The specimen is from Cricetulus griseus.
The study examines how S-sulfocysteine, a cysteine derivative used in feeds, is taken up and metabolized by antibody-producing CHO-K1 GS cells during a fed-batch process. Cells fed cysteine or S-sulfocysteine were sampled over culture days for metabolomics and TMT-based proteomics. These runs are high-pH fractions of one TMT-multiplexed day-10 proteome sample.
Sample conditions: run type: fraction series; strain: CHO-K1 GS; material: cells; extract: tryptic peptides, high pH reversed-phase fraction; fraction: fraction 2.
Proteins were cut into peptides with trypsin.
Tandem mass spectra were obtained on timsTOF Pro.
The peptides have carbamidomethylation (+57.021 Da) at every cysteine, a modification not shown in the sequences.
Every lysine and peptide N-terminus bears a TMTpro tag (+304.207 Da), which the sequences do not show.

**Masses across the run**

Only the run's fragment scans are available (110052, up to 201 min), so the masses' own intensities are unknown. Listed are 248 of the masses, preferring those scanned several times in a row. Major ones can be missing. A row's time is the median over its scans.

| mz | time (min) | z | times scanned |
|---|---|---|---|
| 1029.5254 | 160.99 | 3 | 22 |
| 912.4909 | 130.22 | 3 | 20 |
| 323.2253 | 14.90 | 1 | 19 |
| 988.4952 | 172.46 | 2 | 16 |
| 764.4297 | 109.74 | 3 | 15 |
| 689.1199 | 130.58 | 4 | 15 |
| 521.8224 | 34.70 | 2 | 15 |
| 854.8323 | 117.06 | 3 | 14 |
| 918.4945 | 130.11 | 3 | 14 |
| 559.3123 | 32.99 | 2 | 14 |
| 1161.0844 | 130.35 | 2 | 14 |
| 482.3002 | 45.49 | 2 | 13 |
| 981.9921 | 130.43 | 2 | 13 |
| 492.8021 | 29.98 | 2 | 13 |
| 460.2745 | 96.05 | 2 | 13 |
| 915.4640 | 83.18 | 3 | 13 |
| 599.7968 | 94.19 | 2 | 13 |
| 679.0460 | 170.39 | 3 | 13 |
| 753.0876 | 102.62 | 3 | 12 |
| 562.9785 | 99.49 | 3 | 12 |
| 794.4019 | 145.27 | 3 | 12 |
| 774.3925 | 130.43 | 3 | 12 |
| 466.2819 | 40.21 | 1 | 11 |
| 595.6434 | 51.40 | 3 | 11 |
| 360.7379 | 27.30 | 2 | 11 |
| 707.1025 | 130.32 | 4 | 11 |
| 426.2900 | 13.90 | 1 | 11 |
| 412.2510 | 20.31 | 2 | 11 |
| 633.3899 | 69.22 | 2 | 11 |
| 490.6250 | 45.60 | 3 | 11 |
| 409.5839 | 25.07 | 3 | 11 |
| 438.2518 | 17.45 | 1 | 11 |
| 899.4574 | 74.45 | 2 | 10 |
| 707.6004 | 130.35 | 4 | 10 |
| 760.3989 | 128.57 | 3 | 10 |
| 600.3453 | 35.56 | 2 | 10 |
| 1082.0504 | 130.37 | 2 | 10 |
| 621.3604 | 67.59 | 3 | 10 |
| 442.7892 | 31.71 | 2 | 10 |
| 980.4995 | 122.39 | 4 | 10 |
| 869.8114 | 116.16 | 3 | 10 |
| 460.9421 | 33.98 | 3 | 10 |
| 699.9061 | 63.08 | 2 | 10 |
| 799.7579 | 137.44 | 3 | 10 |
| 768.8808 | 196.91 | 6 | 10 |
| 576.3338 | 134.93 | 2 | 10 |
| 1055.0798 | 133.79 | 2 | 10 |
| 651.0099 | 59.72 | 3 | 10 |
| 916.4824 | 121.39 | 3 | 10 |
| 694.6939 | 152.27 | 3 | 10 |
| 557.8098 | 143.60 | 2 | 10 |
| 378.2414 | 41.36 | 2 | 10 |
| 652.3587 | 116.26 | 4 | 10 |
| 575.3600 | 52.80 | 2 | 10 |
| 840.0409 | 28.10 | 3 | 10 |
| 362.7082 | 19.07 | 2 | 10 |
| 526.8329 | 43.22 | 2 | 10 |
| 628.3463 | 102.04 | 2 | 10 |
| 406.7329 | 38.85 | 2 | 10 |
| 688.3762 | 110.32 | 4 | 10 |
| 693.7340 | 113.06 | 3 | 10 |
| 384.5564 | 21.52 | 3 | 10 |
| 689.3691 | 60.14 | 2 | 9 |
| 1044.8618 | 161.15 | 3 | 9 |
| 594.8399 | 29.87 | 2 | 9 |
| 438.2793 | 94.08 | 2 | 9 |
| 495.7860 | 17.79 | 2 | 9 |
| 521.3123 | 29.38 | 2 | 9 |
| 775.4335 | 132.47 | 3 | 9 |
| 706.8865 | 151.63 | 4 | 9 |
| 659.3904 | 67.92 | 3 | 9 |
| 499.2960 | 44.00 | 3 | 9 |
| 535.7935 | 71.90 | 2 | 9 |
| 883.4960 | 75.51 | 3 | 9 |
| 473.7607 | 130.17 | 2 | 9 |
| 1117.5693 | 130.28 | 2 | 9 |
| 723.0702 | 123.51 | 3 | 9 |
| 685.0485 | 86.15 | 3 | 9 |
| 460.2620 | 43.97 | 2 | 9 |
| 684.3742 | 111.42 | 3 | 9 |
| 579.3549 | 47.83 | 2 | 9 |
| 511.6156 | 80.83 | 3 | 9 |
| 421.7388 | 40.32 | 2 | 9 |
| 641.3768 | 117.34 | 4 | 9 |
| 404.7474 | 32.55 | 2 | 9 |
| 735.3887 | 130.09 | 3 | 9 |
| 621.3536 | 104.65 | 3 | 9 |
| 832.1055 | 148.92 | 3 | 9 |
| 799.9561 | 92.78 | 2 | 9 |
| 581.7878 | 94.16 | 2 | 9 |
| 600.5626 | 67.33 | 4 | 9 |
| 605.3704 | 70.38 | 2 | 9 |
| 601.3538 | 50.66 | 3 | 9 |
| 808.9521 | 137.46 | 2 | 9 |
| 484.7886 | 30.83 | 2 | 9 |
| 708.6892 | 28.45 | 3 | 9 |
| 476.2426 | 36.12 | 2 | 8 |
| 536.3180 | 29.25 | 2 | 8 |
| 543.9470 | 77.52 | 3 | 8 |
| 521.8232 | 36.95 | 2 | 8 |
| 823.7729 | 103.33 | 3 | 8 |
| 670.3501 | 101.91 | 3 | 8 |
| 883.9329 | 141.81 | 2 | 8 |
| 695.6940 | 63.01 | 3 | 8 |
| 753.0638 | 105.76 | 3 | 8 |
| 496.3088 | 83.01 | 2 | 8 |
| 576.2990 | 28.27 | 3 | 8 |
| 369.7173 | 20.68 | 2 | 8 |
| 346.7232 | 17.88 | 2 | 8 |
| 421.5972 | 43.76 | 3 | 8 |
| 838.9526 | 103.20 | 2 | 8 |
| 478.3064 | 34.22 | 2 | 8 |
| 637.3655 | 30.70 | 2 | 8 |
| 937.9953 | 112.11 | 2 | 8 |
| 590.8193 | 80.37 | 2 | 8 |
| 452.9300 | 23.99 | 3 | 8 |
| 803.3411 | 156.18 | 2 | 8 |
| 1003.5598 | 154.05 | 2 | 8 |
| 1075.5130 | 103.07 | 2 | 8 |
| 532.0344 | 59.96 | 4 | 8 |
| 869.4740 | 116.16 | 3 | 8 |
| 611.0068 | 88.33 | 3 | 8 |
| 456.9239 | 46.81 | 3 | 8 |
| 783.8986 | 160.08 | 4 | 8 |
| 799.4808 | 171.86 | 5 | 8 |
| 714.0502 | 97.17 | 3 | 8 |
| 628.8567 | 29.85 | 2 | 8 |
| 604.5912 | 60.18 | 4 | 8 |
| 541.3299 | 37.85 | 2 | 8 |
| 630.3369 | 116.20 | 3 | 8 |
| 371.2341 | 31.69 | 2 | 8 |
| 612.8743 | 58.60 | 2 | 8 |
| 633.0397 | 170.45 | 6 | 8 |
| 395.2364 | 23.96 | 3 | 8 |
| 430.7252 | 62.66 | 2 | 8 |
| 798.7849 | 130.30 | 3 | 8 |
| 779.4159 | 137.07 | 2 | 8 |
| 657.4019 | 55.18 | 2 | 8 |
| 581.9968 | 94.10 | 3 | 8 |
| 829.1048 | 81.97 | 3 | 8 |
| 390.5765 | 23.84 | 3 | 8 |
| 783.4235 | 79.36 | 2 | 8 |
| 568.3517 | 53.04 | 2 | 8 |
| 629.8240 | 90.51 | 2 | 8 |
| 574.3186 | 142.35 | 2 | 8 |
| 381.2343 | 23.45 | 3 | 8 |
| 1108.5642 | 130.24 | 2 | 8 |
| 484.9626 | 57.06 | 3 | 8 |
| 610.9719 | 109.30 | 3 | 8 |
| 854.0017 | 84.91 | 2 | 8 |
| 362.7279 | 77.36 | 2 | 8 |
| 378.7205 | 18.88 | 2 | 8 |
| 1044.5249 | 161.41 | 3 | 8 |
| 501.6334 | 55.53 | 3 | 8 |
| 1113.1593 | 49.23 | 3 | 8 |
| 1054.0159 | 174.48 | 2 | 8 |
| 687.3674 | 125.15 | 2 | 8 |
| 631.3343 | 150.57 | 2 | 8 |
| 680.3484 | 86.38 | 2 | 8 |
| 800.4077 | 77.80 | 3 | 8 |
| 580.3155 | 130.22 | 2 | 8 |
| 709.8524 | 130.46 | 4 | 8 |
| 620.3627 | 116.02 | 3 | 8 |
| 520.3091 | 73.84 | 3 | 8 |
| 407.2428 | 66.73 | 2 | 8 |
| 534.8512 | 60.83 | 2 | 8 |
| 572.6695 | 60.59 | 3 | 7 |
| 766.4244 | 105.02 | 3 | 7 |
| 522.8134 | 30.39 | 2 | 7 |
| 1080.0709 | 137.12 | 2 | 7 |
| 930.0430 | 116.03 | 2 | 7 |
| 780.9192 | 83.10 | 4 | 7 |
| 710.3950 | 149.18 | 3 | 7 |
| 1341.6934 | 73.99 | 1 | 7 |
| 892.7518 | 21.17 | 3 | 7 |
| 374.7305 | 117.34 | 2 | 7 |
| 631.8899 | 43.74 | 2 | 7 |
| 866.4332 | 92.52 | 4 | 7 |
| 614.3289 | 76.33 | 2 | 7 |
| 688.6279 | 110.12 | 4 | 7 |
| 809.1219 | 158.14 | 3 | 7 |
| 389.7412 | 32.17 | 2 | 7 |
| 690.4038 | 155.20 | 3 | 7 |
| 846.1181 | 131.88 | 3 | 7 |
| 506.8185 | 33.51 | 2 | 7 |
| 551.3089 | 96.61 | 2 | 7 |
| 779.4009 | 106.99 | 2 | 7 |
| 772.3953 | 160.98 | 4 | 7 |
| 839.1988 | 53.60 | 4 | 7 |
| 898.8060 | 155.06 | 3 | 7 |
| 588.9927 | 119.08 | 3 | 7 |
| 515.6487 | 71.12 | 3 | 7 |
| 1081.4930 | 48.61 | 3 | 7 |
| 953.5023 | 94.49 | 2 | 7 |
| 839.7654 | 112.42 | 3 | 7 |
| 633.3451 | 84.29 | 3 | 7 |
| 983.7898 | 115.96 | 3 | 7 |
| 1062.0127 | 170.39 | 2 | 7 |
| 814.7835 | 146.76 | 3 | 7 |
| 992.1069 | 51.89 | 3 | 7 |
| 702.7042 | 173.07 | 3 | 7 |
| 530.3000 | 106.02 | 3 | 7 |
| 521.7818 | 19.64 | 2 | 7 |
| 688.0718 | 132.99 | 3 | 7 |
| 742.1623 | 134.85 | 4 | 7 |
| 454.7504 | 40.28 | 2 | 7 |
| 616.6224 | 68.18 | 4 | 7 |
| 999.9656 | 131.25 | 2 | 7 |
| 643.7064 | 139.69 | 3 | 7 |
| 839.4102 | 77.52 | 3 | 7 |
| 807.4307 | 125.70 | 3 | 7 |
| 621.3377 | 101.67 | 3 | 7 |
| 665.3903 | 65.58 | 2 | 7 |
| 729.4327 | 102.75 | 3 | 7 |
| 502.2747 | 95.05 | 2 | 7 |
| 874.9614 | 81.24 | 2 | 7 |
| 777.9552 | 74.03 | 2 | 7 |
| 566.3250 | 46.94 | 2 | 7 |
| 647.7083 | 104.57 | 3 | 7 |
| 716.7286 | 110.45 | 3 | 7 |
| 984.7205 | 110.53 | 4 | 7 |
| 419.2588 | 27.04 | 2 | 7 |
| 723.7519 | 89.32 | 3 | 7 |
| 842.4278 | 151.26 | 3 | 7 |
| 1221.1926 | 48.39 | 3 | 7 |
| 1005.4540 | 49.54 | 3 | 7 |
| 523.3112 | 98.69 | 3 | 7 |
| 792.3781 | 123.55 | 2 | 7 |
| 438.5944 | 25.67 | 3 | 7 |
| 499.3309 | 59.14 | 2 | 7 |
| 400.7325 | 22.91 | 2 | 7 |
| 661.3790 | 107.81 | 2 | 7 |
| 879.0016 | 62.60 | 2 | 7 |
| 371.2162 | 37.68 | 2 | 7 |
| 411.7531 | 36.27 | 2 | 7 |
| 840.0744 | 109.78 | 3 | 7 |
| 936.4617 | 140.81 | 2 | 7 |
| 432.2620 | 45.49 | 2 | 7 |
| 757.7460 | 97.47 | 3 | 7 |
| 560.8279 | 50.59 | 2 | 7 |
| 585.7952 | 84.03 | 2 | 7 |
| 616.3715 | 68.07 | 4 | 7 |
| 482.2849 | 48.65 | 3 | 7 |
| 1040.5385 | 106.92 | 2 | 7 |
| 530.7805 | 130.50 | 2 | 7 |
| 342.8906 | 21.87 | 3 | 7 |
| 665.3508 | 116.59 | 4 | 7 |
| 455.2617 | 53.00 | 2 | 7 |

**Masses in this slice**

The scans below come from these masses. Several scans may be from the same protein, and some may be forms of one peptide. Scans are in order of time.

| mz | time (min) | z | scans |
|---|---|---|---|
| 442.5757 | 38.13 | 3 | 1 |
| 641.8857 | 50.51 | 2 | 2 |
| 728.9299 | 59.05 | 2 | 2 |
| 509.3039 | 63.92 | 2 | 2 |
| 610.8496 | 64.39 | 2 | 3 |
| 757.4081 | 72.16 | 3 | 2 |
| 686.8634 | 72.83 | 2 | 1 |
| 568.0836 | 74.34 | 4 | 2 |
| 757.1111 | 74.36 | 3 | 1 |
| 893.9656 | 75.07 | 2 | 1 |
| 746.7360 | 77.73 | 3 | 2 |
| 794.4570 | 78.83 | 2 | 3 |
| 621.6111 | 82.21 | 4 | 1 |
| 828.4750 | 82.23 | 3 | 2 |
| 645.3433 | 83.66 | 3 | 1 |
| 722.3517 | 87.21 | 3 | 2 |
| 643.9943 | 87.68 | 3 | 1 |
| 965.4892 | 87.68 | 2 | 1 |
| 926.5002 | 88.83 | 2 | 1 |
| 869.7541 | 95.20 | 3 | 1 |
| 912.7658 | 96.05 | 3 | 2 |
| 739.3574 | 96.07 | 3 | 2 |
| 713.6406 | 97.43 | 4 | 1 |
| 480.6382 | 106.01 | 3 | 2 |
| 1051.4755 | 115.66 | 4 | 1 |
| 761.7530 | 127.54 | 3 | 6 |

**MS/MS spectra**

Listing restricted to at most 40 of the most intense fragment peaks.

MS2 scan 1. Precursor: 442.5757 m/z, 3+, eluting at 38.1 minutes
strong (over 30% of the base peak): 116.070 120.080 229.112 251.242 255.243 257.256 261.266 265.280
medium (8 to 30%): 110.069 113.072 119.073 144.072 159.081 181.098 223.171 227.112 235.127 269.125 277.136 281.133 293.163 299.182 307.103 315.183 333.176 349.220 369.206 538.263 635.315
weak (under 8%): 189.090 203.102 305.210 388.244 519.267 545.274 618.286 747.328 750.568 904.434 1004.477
Fragment ions:
538.263: y4
635.315: y5 +P
144.072: y2-17^2+
618.286: y5-17
120.080: Imm-F
ID: TERPFSER 60%; something unlisted 40%

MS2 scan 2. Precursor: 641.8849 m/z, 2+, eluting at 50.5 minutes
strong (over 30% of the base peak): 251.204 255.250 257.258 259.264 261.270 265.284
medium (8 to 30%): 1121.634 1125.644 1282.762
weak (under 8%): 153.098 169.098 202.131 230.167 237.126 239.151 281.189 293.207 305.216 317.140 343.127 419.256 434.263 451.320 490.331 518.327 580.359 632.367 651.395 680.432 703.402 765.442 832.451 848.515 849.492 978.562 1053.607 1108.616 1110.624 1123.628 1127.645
Fragment ions: none
ID: unassigned

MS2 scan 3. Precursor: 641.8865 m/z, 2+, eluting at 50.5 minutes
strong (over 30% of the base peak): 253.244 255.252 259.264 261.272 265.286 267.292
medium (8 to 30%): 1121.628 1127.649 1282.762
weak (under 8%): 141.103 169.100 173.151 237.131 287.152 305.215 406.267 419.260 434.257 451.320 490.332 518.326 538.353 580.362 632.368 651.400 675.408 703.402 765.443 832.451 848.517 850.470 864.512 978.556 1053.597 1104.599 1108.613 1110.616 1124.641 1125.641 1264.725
Fragment ions:
451.320: y1 +K
538.353: y2 +S
848.517: y6
434.257: b1 +E
406.267: a1
305.215: tag ion
ID: EPAAASK as its M+1 isotope 30%; GGVGEQK 5%; something unlisted 65%

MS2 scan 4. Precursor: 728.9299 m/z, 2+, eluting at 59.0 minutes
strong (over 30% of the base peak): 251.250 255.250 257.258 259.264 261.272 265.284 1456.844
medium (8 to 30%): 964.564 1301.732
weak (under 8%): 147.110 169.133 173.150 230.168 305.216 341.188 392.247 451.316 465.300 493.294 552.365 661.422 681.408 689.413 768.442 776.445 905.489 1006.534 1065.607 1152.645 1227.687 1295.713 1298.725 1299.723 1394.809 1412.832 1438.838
Fragment ions:
451.316: y1 +K
552.365: y2 +T
681.408: y3 +E
768.442: y4 +S
964.564: y6 +PV
1065.607: y7 +T
392.247: b1 +S
493.294: b2 +T
689.413: b4 +PV
776.445: b5 +S
905.489: b6 +E
1006.534: b7 +T
465.300: a2
661.422: a4
1456.844: precursor
305.216: tag ion
ID: STPVSETK 90%

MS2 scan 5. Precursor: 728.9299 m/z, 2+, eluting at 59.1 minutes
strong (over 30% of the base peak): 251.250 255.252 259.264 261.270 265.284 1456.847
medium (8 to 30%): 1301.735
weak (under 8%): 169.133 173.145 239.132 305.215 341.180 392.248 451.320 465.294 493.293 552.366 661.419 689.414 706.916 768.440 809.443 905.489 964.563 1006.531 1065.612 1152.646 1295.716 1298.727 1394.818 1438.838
Same precursor as scan 4 and at about the same time. Recurring here: that scan's b4, b6, b7, y1, y2, y4, y6 and y7.
Fragment ions:
451.320: y1 +K
552.366: y2 +T
768.440: y4 +SE
964.563: y6 +PV
1065.612: y7 +T
392.248: b1 +S
493.293: b2 +T
689.414: b4 +PV
905.489: b6 +SE
1006.531: b7 +T
465.294: a2
661.419: a4
1456.847: precursor
305.215: tag ion
ID: STPVSETK 90%

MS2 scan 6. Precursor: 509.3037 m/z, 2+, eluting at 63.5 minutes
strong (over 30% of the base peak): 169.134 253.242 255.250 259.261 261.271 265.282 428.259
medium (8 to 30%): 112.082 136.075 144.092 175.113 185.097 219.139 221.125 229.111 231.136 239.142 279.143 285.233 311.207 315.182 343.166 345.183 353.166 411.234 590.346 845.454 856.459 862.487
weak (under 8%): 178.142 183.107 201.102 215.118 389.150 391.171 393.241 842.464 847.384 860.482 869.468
Fragment ions: none
ID: no reliable match

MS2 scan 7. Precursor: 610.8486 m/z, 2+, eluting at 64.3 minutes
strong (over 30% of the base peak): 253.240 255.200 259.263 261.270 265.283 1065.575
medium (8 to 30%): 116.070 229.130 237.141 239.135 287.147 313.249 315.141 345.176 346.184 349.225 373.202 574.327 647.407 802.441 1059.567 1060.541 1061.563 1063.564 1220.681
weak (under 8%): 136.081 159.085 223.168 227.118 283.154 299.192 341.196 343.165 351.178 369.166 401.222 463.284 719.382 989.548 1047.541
Fragment ions:
346.184: y3 +NGR
463.284: b2 +AS
647.407: b4 +IA
989.548: b7 +IDN
ID: ASIAIDNGR 90%

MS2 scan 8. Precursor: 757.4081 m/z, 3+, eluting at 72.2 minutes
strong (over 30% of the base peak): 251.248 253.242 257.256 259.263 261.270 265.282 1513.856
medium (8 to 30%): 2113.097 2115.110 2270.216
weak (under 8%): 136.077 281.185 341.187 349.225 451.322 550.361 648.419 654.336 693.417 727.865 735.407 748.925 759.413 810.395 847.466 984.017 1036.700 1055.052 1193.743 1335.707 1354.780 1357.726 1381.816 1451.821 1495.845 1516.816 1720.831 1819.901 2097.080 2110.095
Fragment ions:
451.322: y1 +K
654.336: b3 +DAY
1720.831: b9
1819.901: b10 +V
2270.216: precursor
136.077: Imm-Y
ID: DAYCSEEKEVK 90%

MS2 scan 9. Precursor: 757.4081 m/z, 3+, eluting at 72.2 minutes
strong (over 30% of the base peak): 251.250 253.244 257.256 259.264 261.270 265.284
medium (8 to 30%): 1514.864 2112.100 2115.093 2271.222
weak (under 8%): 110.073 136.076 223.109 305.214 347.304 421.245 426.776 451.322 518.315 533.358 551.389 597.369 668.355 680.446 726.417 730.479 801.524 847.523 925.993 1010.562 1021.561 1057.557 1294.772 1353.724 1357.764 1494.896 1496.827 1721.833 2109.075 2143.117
Fragment ions:
451.322: y1 +K
925.993: y10^2+
533.358: y2-17
136.076: Imm-Y
305.214: tag ion
ID: DAYCSEEKEVK 60%; something unlisted 40%

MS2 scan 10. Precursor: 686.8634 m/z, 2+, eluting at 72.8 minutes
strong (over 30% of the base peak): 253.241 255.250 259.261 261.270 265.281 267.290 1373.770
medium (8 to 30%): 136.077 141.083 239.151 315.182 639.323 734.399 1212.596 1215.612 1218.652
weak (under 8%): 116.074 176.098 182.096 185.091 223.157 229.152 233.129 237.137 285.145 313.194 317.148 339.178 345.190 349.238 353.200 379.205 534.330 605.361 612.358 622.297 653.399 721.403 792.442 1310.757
Fragment ions:
379.205: y3 +GFR
639.323: y5 +PY
534.330: b3 +AAS
605.361: b4 +A
734.399: b5 +E
622.297: y5-17
136.077: Imm-Y
ID: AASAEPYGFR 55%; something unlisted 45%

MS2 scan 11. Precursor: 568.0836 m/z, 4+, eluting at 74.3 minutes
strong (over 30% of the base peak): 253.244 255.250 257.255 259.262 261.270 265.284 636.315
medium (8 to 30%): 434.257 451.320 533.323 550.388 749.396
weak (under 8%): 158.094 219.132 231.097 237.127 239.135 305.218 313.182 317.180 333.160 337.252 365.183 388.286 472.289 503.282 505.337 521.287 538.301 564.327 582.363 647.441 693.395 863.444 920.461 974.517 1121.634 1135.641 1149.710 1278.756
Fragment ions:
451.320: y1 +K
550.388: y2 +V
647.441: y3 +P
434.257: b1 +E
533.323: b2 +V
1149.710: b5 +PSK
1278.756: b6 +E
ID: EVPSKEEQSPVK 90%
Probable second peptide in the scan: ESDLNGAQMK (3+), giving b2 521.287, y2 582.363, b3 636.315, b4 749.396, b5 863.444, b6 920.461

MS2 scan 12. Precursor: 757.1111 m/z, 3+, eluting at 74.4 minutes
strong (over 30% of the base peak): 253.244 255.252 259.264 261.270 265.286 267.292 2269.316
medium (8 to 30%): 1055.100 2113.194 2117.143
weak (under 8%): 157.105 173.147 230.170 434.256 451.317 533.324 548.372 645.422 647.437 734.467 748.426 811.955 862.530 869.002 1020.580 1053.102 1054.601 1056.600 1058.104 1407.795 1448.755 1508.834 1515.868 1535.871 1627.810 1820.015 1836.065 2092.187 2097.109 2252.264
Same neutral mass as scan 11, at another charge and at about the same time. The peaks in common include scan 11's b1, b2, y1 and y3.
Fragment ions:
451.317: y1 +K
647.437: y3 +PV
734.467: y4 +S
862.530: y5 +Q
869.002: y10^2+
1836.065: y11 +V
434.256: b1 +E
533.324: b2 +V
1407.795: b7
2269.316: precursor
ID: EVPSKEEQSPVK 90%

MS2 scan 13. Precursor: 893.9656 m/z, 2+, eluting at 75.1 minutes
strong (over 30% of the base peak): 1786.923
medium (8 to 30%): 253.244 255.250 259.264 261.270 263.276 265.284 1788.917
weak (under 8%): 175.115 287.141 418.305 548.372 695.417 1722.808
Fragment ions:
418.305: b1 +I
695.417: b3 +YN
1786.923: precursor
ID: IYNISSGSQETQR 60%; something unlisted 40%

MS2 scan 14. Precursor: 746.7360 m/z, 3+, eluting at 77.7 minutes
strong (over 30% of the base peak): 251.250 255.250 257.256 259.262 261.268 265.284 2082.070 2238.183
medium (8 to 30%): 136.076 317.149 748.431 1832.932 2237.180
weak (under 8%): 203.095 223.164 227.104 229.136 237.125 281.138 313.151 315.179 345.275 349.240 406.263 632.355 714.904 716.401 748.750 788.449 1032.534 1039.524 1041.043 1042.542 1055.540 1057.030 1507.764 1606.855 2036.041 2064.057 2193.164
Fragment ions:
1507.764: y10
1606.855: y11 +V
1832.932: y13 +PE
406.263: b1 +T
632.355: b3 +PE
788.449: b5 +VG
2064.057: b13
1032.534: b13^2+
2238.183: precursor
136.076: Imm-Y
ID: TPEVGGYTYEKTER 90%

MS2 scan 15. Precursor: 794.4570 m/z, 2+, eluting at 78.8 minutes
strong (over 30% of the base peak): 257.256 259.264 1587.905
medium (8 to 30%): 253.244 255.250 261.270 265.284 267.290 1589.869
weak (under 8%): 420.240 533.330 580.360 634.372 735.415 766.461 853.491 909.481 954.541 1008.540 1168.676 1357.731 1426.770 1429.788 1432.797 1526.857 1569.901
Fragment ions:
580.360: y2 +EK
766.461: y4 +SV
853.491: y5 +S
954.541: y6 +T
1168.676: y8 +LT
420.240: b1 +D
533.330: b2 +L
634.372: b3 +T
735.415: b4 +T
909.481: b6 +SS
1008.540: b7 +V
1587.905: precursor
ID: DLTTSSVEK 90%

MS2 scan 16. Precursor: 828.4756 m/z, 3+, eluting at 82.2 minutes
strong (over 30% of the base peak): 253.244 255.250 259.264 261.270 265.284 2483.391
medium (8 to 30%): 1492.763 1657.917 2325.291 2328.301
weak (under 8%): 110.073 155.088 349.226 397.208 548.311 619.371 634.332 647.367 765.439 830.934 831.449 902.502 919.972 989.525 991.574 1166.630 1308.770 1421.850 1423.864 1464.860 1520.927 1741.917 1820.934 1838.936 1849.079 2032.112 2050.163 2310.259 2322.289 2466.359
Fragment ions:
991.574: y6
1423.864: y7 +K
2050.163: y13
634.332: b3 +EEA
ID: EEAPEVTKPSQVEK 90%
Probable second peptide in the scan: ENVPPGPEVCISHQEGK (3+), giving b3 647.367, y4 765.439, y5 902.502, y14 1838.936

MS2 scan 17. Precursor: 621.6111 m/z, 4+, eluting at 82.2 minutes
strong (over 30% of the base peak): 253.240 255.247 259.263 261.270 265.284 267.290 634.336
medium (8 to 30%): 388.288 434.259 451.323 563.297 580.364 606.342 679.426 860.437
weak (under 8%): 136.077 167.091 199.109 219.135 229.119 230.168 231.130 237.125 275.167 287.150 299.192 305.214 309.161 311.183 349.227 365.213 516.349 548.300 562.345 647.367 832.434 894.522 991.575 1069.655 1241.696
Fragment ions:
451.323: y1 +K
580.364: y2 +E
679.426: y3 +V
894.522: y5 +SQ
991.575: y6 +P
434.259: b1 +E
563.297: b2 +E
634.336: b3 +A
860.437: b5 +PE
562.345: y2-18
606.342: a3
832.434: a5
305.214: tag ion
ID: EEAPEVTKPSQVEK 99%

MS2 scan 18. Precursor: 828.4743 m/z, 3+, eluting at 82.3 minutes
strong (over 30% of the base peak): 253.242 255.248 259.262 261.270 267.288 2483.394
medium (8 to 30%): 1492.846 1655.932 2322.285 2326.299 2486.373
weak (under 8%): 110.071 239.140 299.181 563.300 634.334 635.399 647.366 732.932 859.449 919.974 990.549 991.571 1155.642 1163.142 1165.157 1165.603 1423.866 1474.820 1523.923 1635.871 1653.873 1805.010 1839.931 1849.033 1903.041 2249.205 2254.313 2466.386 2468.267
Same precursor as scan 16 and at about the same time. The peaks in common include scan 16's b3, y6 and y7.
Fragment ions:
991.571: y6
1423.866: y7 +K
563.300: b2 +EE
634.334: b3 +A
1492.846: b8
1805.010: b11 +PSQ
1474.820: b8-18
2483.394: precursor
ID: EEAPEVTKPSQVEK 90%

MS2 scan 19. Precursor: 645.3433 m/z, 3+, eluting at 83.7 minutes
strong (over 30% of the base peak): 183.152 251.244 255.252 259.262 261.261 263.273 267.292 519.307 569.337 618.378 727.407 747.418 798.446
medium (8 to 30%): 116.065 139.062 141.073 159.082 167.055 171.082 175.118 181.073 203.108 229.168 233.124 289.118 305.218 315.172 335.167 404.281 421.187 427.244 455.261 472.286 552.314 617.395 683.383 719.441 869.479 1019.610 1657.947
Fragment ions:
175.118: y1 +R
472.286: y4 +PLS
569.337: y5 +P
727.407: y7 +GT
798.446: y8 +A
869.479: y9 +A
404.281: b1 +V
519.307: b2 +D
618.378: b3 +V
747.418: b4 +E
455.261: y4-17
552.314: y5-17
ID: VDVESGSSAAGTPPLSR 99%

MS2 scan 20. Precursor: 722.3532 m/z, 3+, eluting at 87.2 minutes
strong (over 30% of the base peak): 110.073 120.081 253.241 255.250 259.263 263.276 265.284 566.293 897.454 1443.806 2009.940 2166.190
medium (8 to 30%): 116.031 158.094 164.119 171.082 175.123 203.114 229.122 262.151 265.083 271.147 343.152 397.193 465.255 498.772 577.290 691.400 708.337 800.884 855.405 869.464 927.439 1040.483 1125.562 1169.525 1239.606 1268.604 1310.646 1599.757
Fragment ions:
262.151: y2 +SR
577.290: y5 +VSE
708.337: y6 +M
855.405: y7 +F
1040.483: y9 +NA
1169.525: y10 +E
1268.604: y11 +V
1599.757: y14 +PPH
566.293: b2 +CT
897.454: b5 +PPH
498.772: b6^2+ +V
1125.562: b7 +E
1239.606: b8 +N
1310.646: b9 +A
158.094: y1-17
869.464: a5
110.073: Imm-H
120.081: Imm-F
ID: CTPPHVENAFMVSESR 99%

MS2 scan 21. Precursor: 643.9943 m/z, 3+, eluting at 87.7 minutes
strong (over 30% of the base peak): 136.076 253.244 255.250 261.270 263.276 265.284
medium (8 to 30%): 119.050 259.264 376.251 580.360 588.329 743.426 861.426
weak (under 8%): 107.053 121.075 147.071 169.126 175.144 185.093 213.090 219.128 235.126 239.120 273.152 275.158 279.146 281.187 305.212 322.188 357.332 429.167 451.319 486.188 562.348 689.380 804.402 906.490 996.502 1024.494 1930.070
Fragment ions:
451.319: y1 +K
580.360: y2 +E
743.426: y3 +Y
906.490: y4 +Y
376.251: b1 +A
588.329: b3 +PD
689.380: b4 +T
804.402: b5 +D
861.426: b6 +G
1024.494: b7 +Y
562.348: y2-18
136.076: Imm-Y
305.212: tag ion
ID: APDTDGYYYEK 99%

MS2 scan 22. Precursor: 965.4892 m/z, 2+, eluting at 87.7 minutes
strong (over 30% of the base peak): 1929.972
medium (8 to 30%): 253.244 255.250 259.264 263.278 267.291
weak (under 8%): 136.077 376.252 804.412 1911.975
Fragment ions:
376.252: b1 +A
804.412: b5
1929.972: precursor
136.077: Imm-Y
ID: APDTDGYYYEK 60%; something unlisted 40%

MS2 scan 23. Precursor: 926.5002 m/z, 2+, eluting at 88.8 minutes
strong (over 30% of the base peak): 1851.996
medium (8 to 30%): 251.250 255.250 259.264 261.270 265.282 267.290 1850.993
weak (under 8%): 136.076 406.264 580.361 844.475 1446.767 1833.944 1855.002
Fragment ions:
580.361: y2 +EK
844.475: y4 +TY
1446.767: y10
406.264: b1 +T
1851.996: precursor
136.076: Imm-Y
ID: TPEVGGYTYEK 90%

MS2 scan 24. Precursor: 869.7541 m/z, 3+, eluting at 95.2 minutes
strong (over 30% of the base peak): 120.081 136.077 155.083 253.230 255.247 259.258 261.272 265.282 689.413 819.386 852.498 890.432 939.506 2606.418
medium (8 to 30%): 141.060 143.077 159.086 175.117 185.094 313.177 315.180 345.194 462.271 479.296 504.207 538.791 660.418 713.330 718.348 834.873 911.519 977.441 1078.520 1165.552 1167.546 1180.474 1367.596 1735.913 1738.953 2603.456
Fragment ions:
175.117: y1 +R
718.348: y7
819.386: y8 +T
890.432: y9 +A
1078.520: y11 +TS
1165.552: y12 +S
1367.596: y14 +SD
834.873: y17^2+ +PGF
689.413: b4
939.506: b6 +YS
504.207: int PGFSD
120.081: Imm-F
136.077: Imm-Y
ID: SSPLYSPGFSDSTSATTENAAGR 90%

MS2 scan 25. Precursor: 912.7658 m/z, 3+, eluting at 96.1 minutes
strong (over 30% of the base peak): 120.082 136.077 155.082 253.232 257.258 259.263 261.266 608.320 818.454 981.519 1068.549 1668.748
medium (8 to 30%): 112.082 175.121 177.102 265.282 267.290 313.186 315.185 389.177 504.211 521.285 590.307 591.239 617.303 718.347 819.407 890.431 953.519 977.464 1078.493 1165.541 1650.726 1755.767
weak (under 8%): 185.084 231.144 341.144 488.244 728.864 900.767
Relative to scan 24, the neutral mass is about 129.04 Da heavier. The peaks in common include scan 24's y1, y7, y9 and y12. Shifted by that mass: scan 24's b4 to 818.454 (b5 here), b6 to 1068.549 (b7 here).
Fragment ions:
175.121: y1 +R
617.303: y6
718.347: y7 +T
819.407: y8 +T
890.431: y9 +A
977.464: y10 +S
1078.493: y11 +T
1165.541: y12 +S
1668.748: y17
1755.767: y18 +S
521.285: b2 +ES
608.320: b3 +S
818.454: b5 +PL
981.519: b6 +Y
1068.549: b7 +S
1650.726: y17-18
590.307: b3-18
953.519: a6
155.082: int PG
504.211: int PGFSD
591.239: int PGFSDS
120.082: Imm-F
136.077: Imm-Y
ID: ESSPLYSPGFSDSTSATTENAAGR 99%

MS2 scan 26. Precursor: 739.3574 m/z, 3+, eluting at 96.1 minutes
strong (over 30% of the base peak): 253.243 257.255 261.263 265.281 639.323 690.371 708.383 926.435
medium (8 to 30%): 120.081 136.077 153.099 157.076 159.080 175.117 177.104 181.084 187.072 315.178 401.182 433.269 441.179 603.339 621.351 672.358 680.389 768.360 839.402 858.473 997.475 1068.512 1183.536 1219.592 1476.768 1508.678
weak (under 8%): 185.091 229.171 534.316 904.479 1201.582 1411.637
Fragment ions:
175.117: y1 +R
639.323: y5
768.360: y6 +E
839.402: y7 +A
926.435: y8 +S
997.475: y9 +A
1068.512: y10 +A
1183.536: y11 +D
1411.637: y13 +PM
1508.678: y14 +P
433.269: b1 +Q
534.316: b2 +T
621.351: b3 +S
708.383: b4 +S
1219.592: b9
603.339: b3-18
690.371: b4-18
1201.582: b9-18
680.389: a4
185.091: int SP
187.072: int DA
441.179: int PPMD
120.081: Imm-F
136.077: Imm-Y
ID: QTSSPPMDAASAEPYGFR 99%

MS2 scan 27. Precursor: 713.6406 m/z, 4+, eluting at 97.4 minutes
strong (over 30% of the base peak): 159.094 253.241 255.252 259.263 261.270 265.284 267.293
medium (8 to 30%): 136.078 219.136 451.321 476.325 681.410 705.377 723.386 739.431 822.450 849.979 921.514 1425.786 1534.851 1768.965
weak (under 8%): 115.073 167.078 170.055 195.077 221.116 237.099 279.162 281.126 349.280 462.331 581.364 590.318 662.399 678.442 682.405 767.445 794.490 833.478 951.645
Fragment ions:
451.321: y1 +K
681.410: y3 +TE
794.490: y4 +I
951.645: b3 +TIK
476.325: b3^2+
739.431: b8^2+
1534.851: b9 +G
1768.965: b11 +YA
136.078: Imm-Y
ID: TIKPQEDGGYACEITEK 90%

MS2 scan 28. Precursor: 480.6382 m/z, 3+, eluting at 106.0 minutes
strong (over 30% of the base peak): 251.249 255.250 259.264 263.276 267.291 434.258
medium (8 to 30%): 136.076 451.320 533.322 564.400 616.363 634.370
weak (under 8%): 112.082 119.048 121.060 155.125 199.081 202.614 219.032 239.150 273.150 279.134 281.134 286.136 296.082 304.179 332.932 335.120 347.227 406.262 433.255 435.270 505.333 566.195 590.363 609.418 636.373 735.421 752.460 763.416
Fragment ions:
451.320: y1 +K
564.400: y2 +I
434.258: b1 +E
533.322: b2 +V
634.370: b3 +T
763.416: b4 +E
616.363: b3-18
406.262: a1
505.333: a2
735.421: a4
ID: EVTELIK 70%; IDTEIIK 20%

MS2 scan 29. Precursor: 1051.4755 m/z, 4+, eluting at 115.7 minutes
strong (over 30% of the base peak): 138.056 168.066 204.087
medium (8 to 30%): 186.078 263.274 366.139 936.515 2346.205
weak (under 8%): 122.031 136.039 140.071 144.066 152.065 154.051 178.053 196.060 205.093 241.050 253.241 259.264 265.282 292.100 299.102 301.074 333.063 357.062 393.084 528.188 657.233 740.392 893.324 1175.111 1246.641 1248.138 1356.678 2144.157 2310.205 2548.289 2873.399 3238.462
Fragment ions: none
ID: unassigned

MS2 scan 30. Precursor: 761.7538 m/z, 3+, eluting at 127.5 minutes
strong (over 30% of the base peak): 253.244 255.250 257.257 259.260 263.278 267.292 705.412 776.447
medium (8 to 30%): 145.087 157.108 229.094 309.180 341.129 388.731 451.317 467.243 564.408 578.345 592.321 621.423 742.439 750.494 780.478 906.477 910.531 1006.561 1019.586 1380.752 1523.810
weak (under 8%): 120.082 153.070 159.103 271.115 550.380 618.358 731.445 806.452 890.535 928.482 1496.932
Fragment ions:
451.317: y1 +K
564.408: y2 +L
621.423: y3 +G
592.321: b3 +GTE
705.412: b4 +I
776.447: b5 +A
ID: GTEIAIEDQICQGLK 90%

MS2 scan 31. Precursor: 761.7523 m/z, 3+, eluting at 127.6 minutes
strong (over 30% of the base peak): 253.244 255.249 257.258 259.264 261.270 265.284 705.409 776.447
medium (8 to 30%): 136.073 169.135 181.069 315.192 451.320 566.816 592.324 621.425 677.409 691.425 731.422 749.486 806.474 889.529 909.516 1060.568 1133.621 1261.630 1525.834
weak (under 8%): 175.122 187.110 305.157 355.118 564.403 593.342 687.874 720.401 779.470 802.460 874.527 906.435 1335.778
Same precursor as scan 30 and at about the same time. Shared peaks include that scan's b3, b4, b5, y1, y2 and y3.
Fragment ions:
451.320: y1 +K
564.403: y2 +L
621.425: y3 +G
749.486: y4 +Q
909.516: y5 +C
592.324: b3 +GTE
705.409: b4 +I
776.447: b5 +A
889.529: b6 +I
ID: GTEIAIEDQICQGLK 99%

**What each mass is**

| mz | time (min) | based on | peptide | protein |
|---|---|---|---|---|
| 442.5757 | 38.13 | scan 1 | TERPFSER (uncertain) | Tep1, if the peptide is right |
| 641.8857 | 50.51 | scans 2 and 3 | EPAAASK as its M+1 isotope (only a guess) | Map1b, if the peptide is right |
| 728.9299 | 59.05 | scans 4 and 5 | STPVSETK | Map1b |
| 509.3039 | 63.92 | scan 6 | no label | - |
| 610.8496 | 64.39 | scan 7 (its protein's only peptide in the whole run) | ASIAIDNGR | Zcrb1 (rests on one peptide) |
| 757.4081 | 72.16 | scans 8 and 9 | DAYCSEEKEVK | Map1b |
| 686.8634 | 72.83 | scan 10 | AASAEPYGFR (uncertain) | Map1b, if the peptide is right |
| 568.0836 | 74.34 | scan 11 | EVPSKEEQSPVK | Map1b |
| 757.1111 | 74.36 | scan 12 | EVPSKEEQSPVK | Map1b |
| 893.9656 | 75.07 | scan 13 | IYNISSGSQETQR (uncertain) | Tep1, if the peptide is right |
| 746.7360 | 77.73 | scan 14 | TPEVGGYTYEKTER | Map1b |
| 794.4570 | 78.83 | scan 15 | DLTTSSVEK | Map1b |
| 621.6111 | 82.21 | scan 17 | EEAPEVTKPSQVEK | Map1b |
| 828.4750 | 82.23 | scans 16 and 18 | EEAPEVTKPSQVEK | Map1b |
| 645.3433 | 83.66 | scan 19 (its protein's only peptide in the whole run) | VDVESGSSAAGTPPLSR | Tsc22d4 (rests on one peptide) |
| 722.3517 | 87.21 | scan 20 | CTPPHVENAFMVSESR | Cr1l |
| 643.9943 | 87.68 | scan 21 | APDTDGYYYEK | Map1b |
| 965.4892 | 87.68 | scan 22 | APDTDGYYYEK (uncertain) | Map1b, if the peptide is right |
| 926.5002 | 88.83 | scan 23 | TPEVGGYTYEK | Map1b |
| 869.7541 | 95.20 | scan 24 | SSPLYSPGFSDSTSATTENAAGR | Map1b |
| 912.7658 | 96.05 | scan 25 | ESSPLYSPGFSDSTSATTENAAGR | Map1b |
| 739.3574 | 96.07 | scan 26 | QTSSPPMDAASAEPYGFR | Map1b |
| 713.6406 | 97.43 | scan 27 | TIKPQEDGGYACEITEK | Map1b |
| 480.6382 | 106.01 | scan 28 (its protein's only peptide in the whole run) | EVTELIK (uncertain) | Gtf2a2, if the peptide is right (rests on one peptide) |
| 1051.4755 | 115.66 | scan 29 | no label | - |
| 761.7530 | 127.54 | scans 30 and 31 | GTEIAIEDQICQGLK | Vdac2 |

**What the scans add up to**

- Scans 4, 5, 8, 11, 12, 14, 15, 16, 17, 18, 21, 23, 24, 25, 26 and 27: 12 peptides of Microtubule-associated protein 1B isoform X2 (Map1b, A0A9J7GQS9). These scans cover residues 600-613, 643-654, 779-786, 1260-1270, 1823-1864, 1881-1889, 1929-1939, 1960-1976 and 1997-2010 of its 2499 residues. Scans 3, 9, 10 and 22 may belong here too.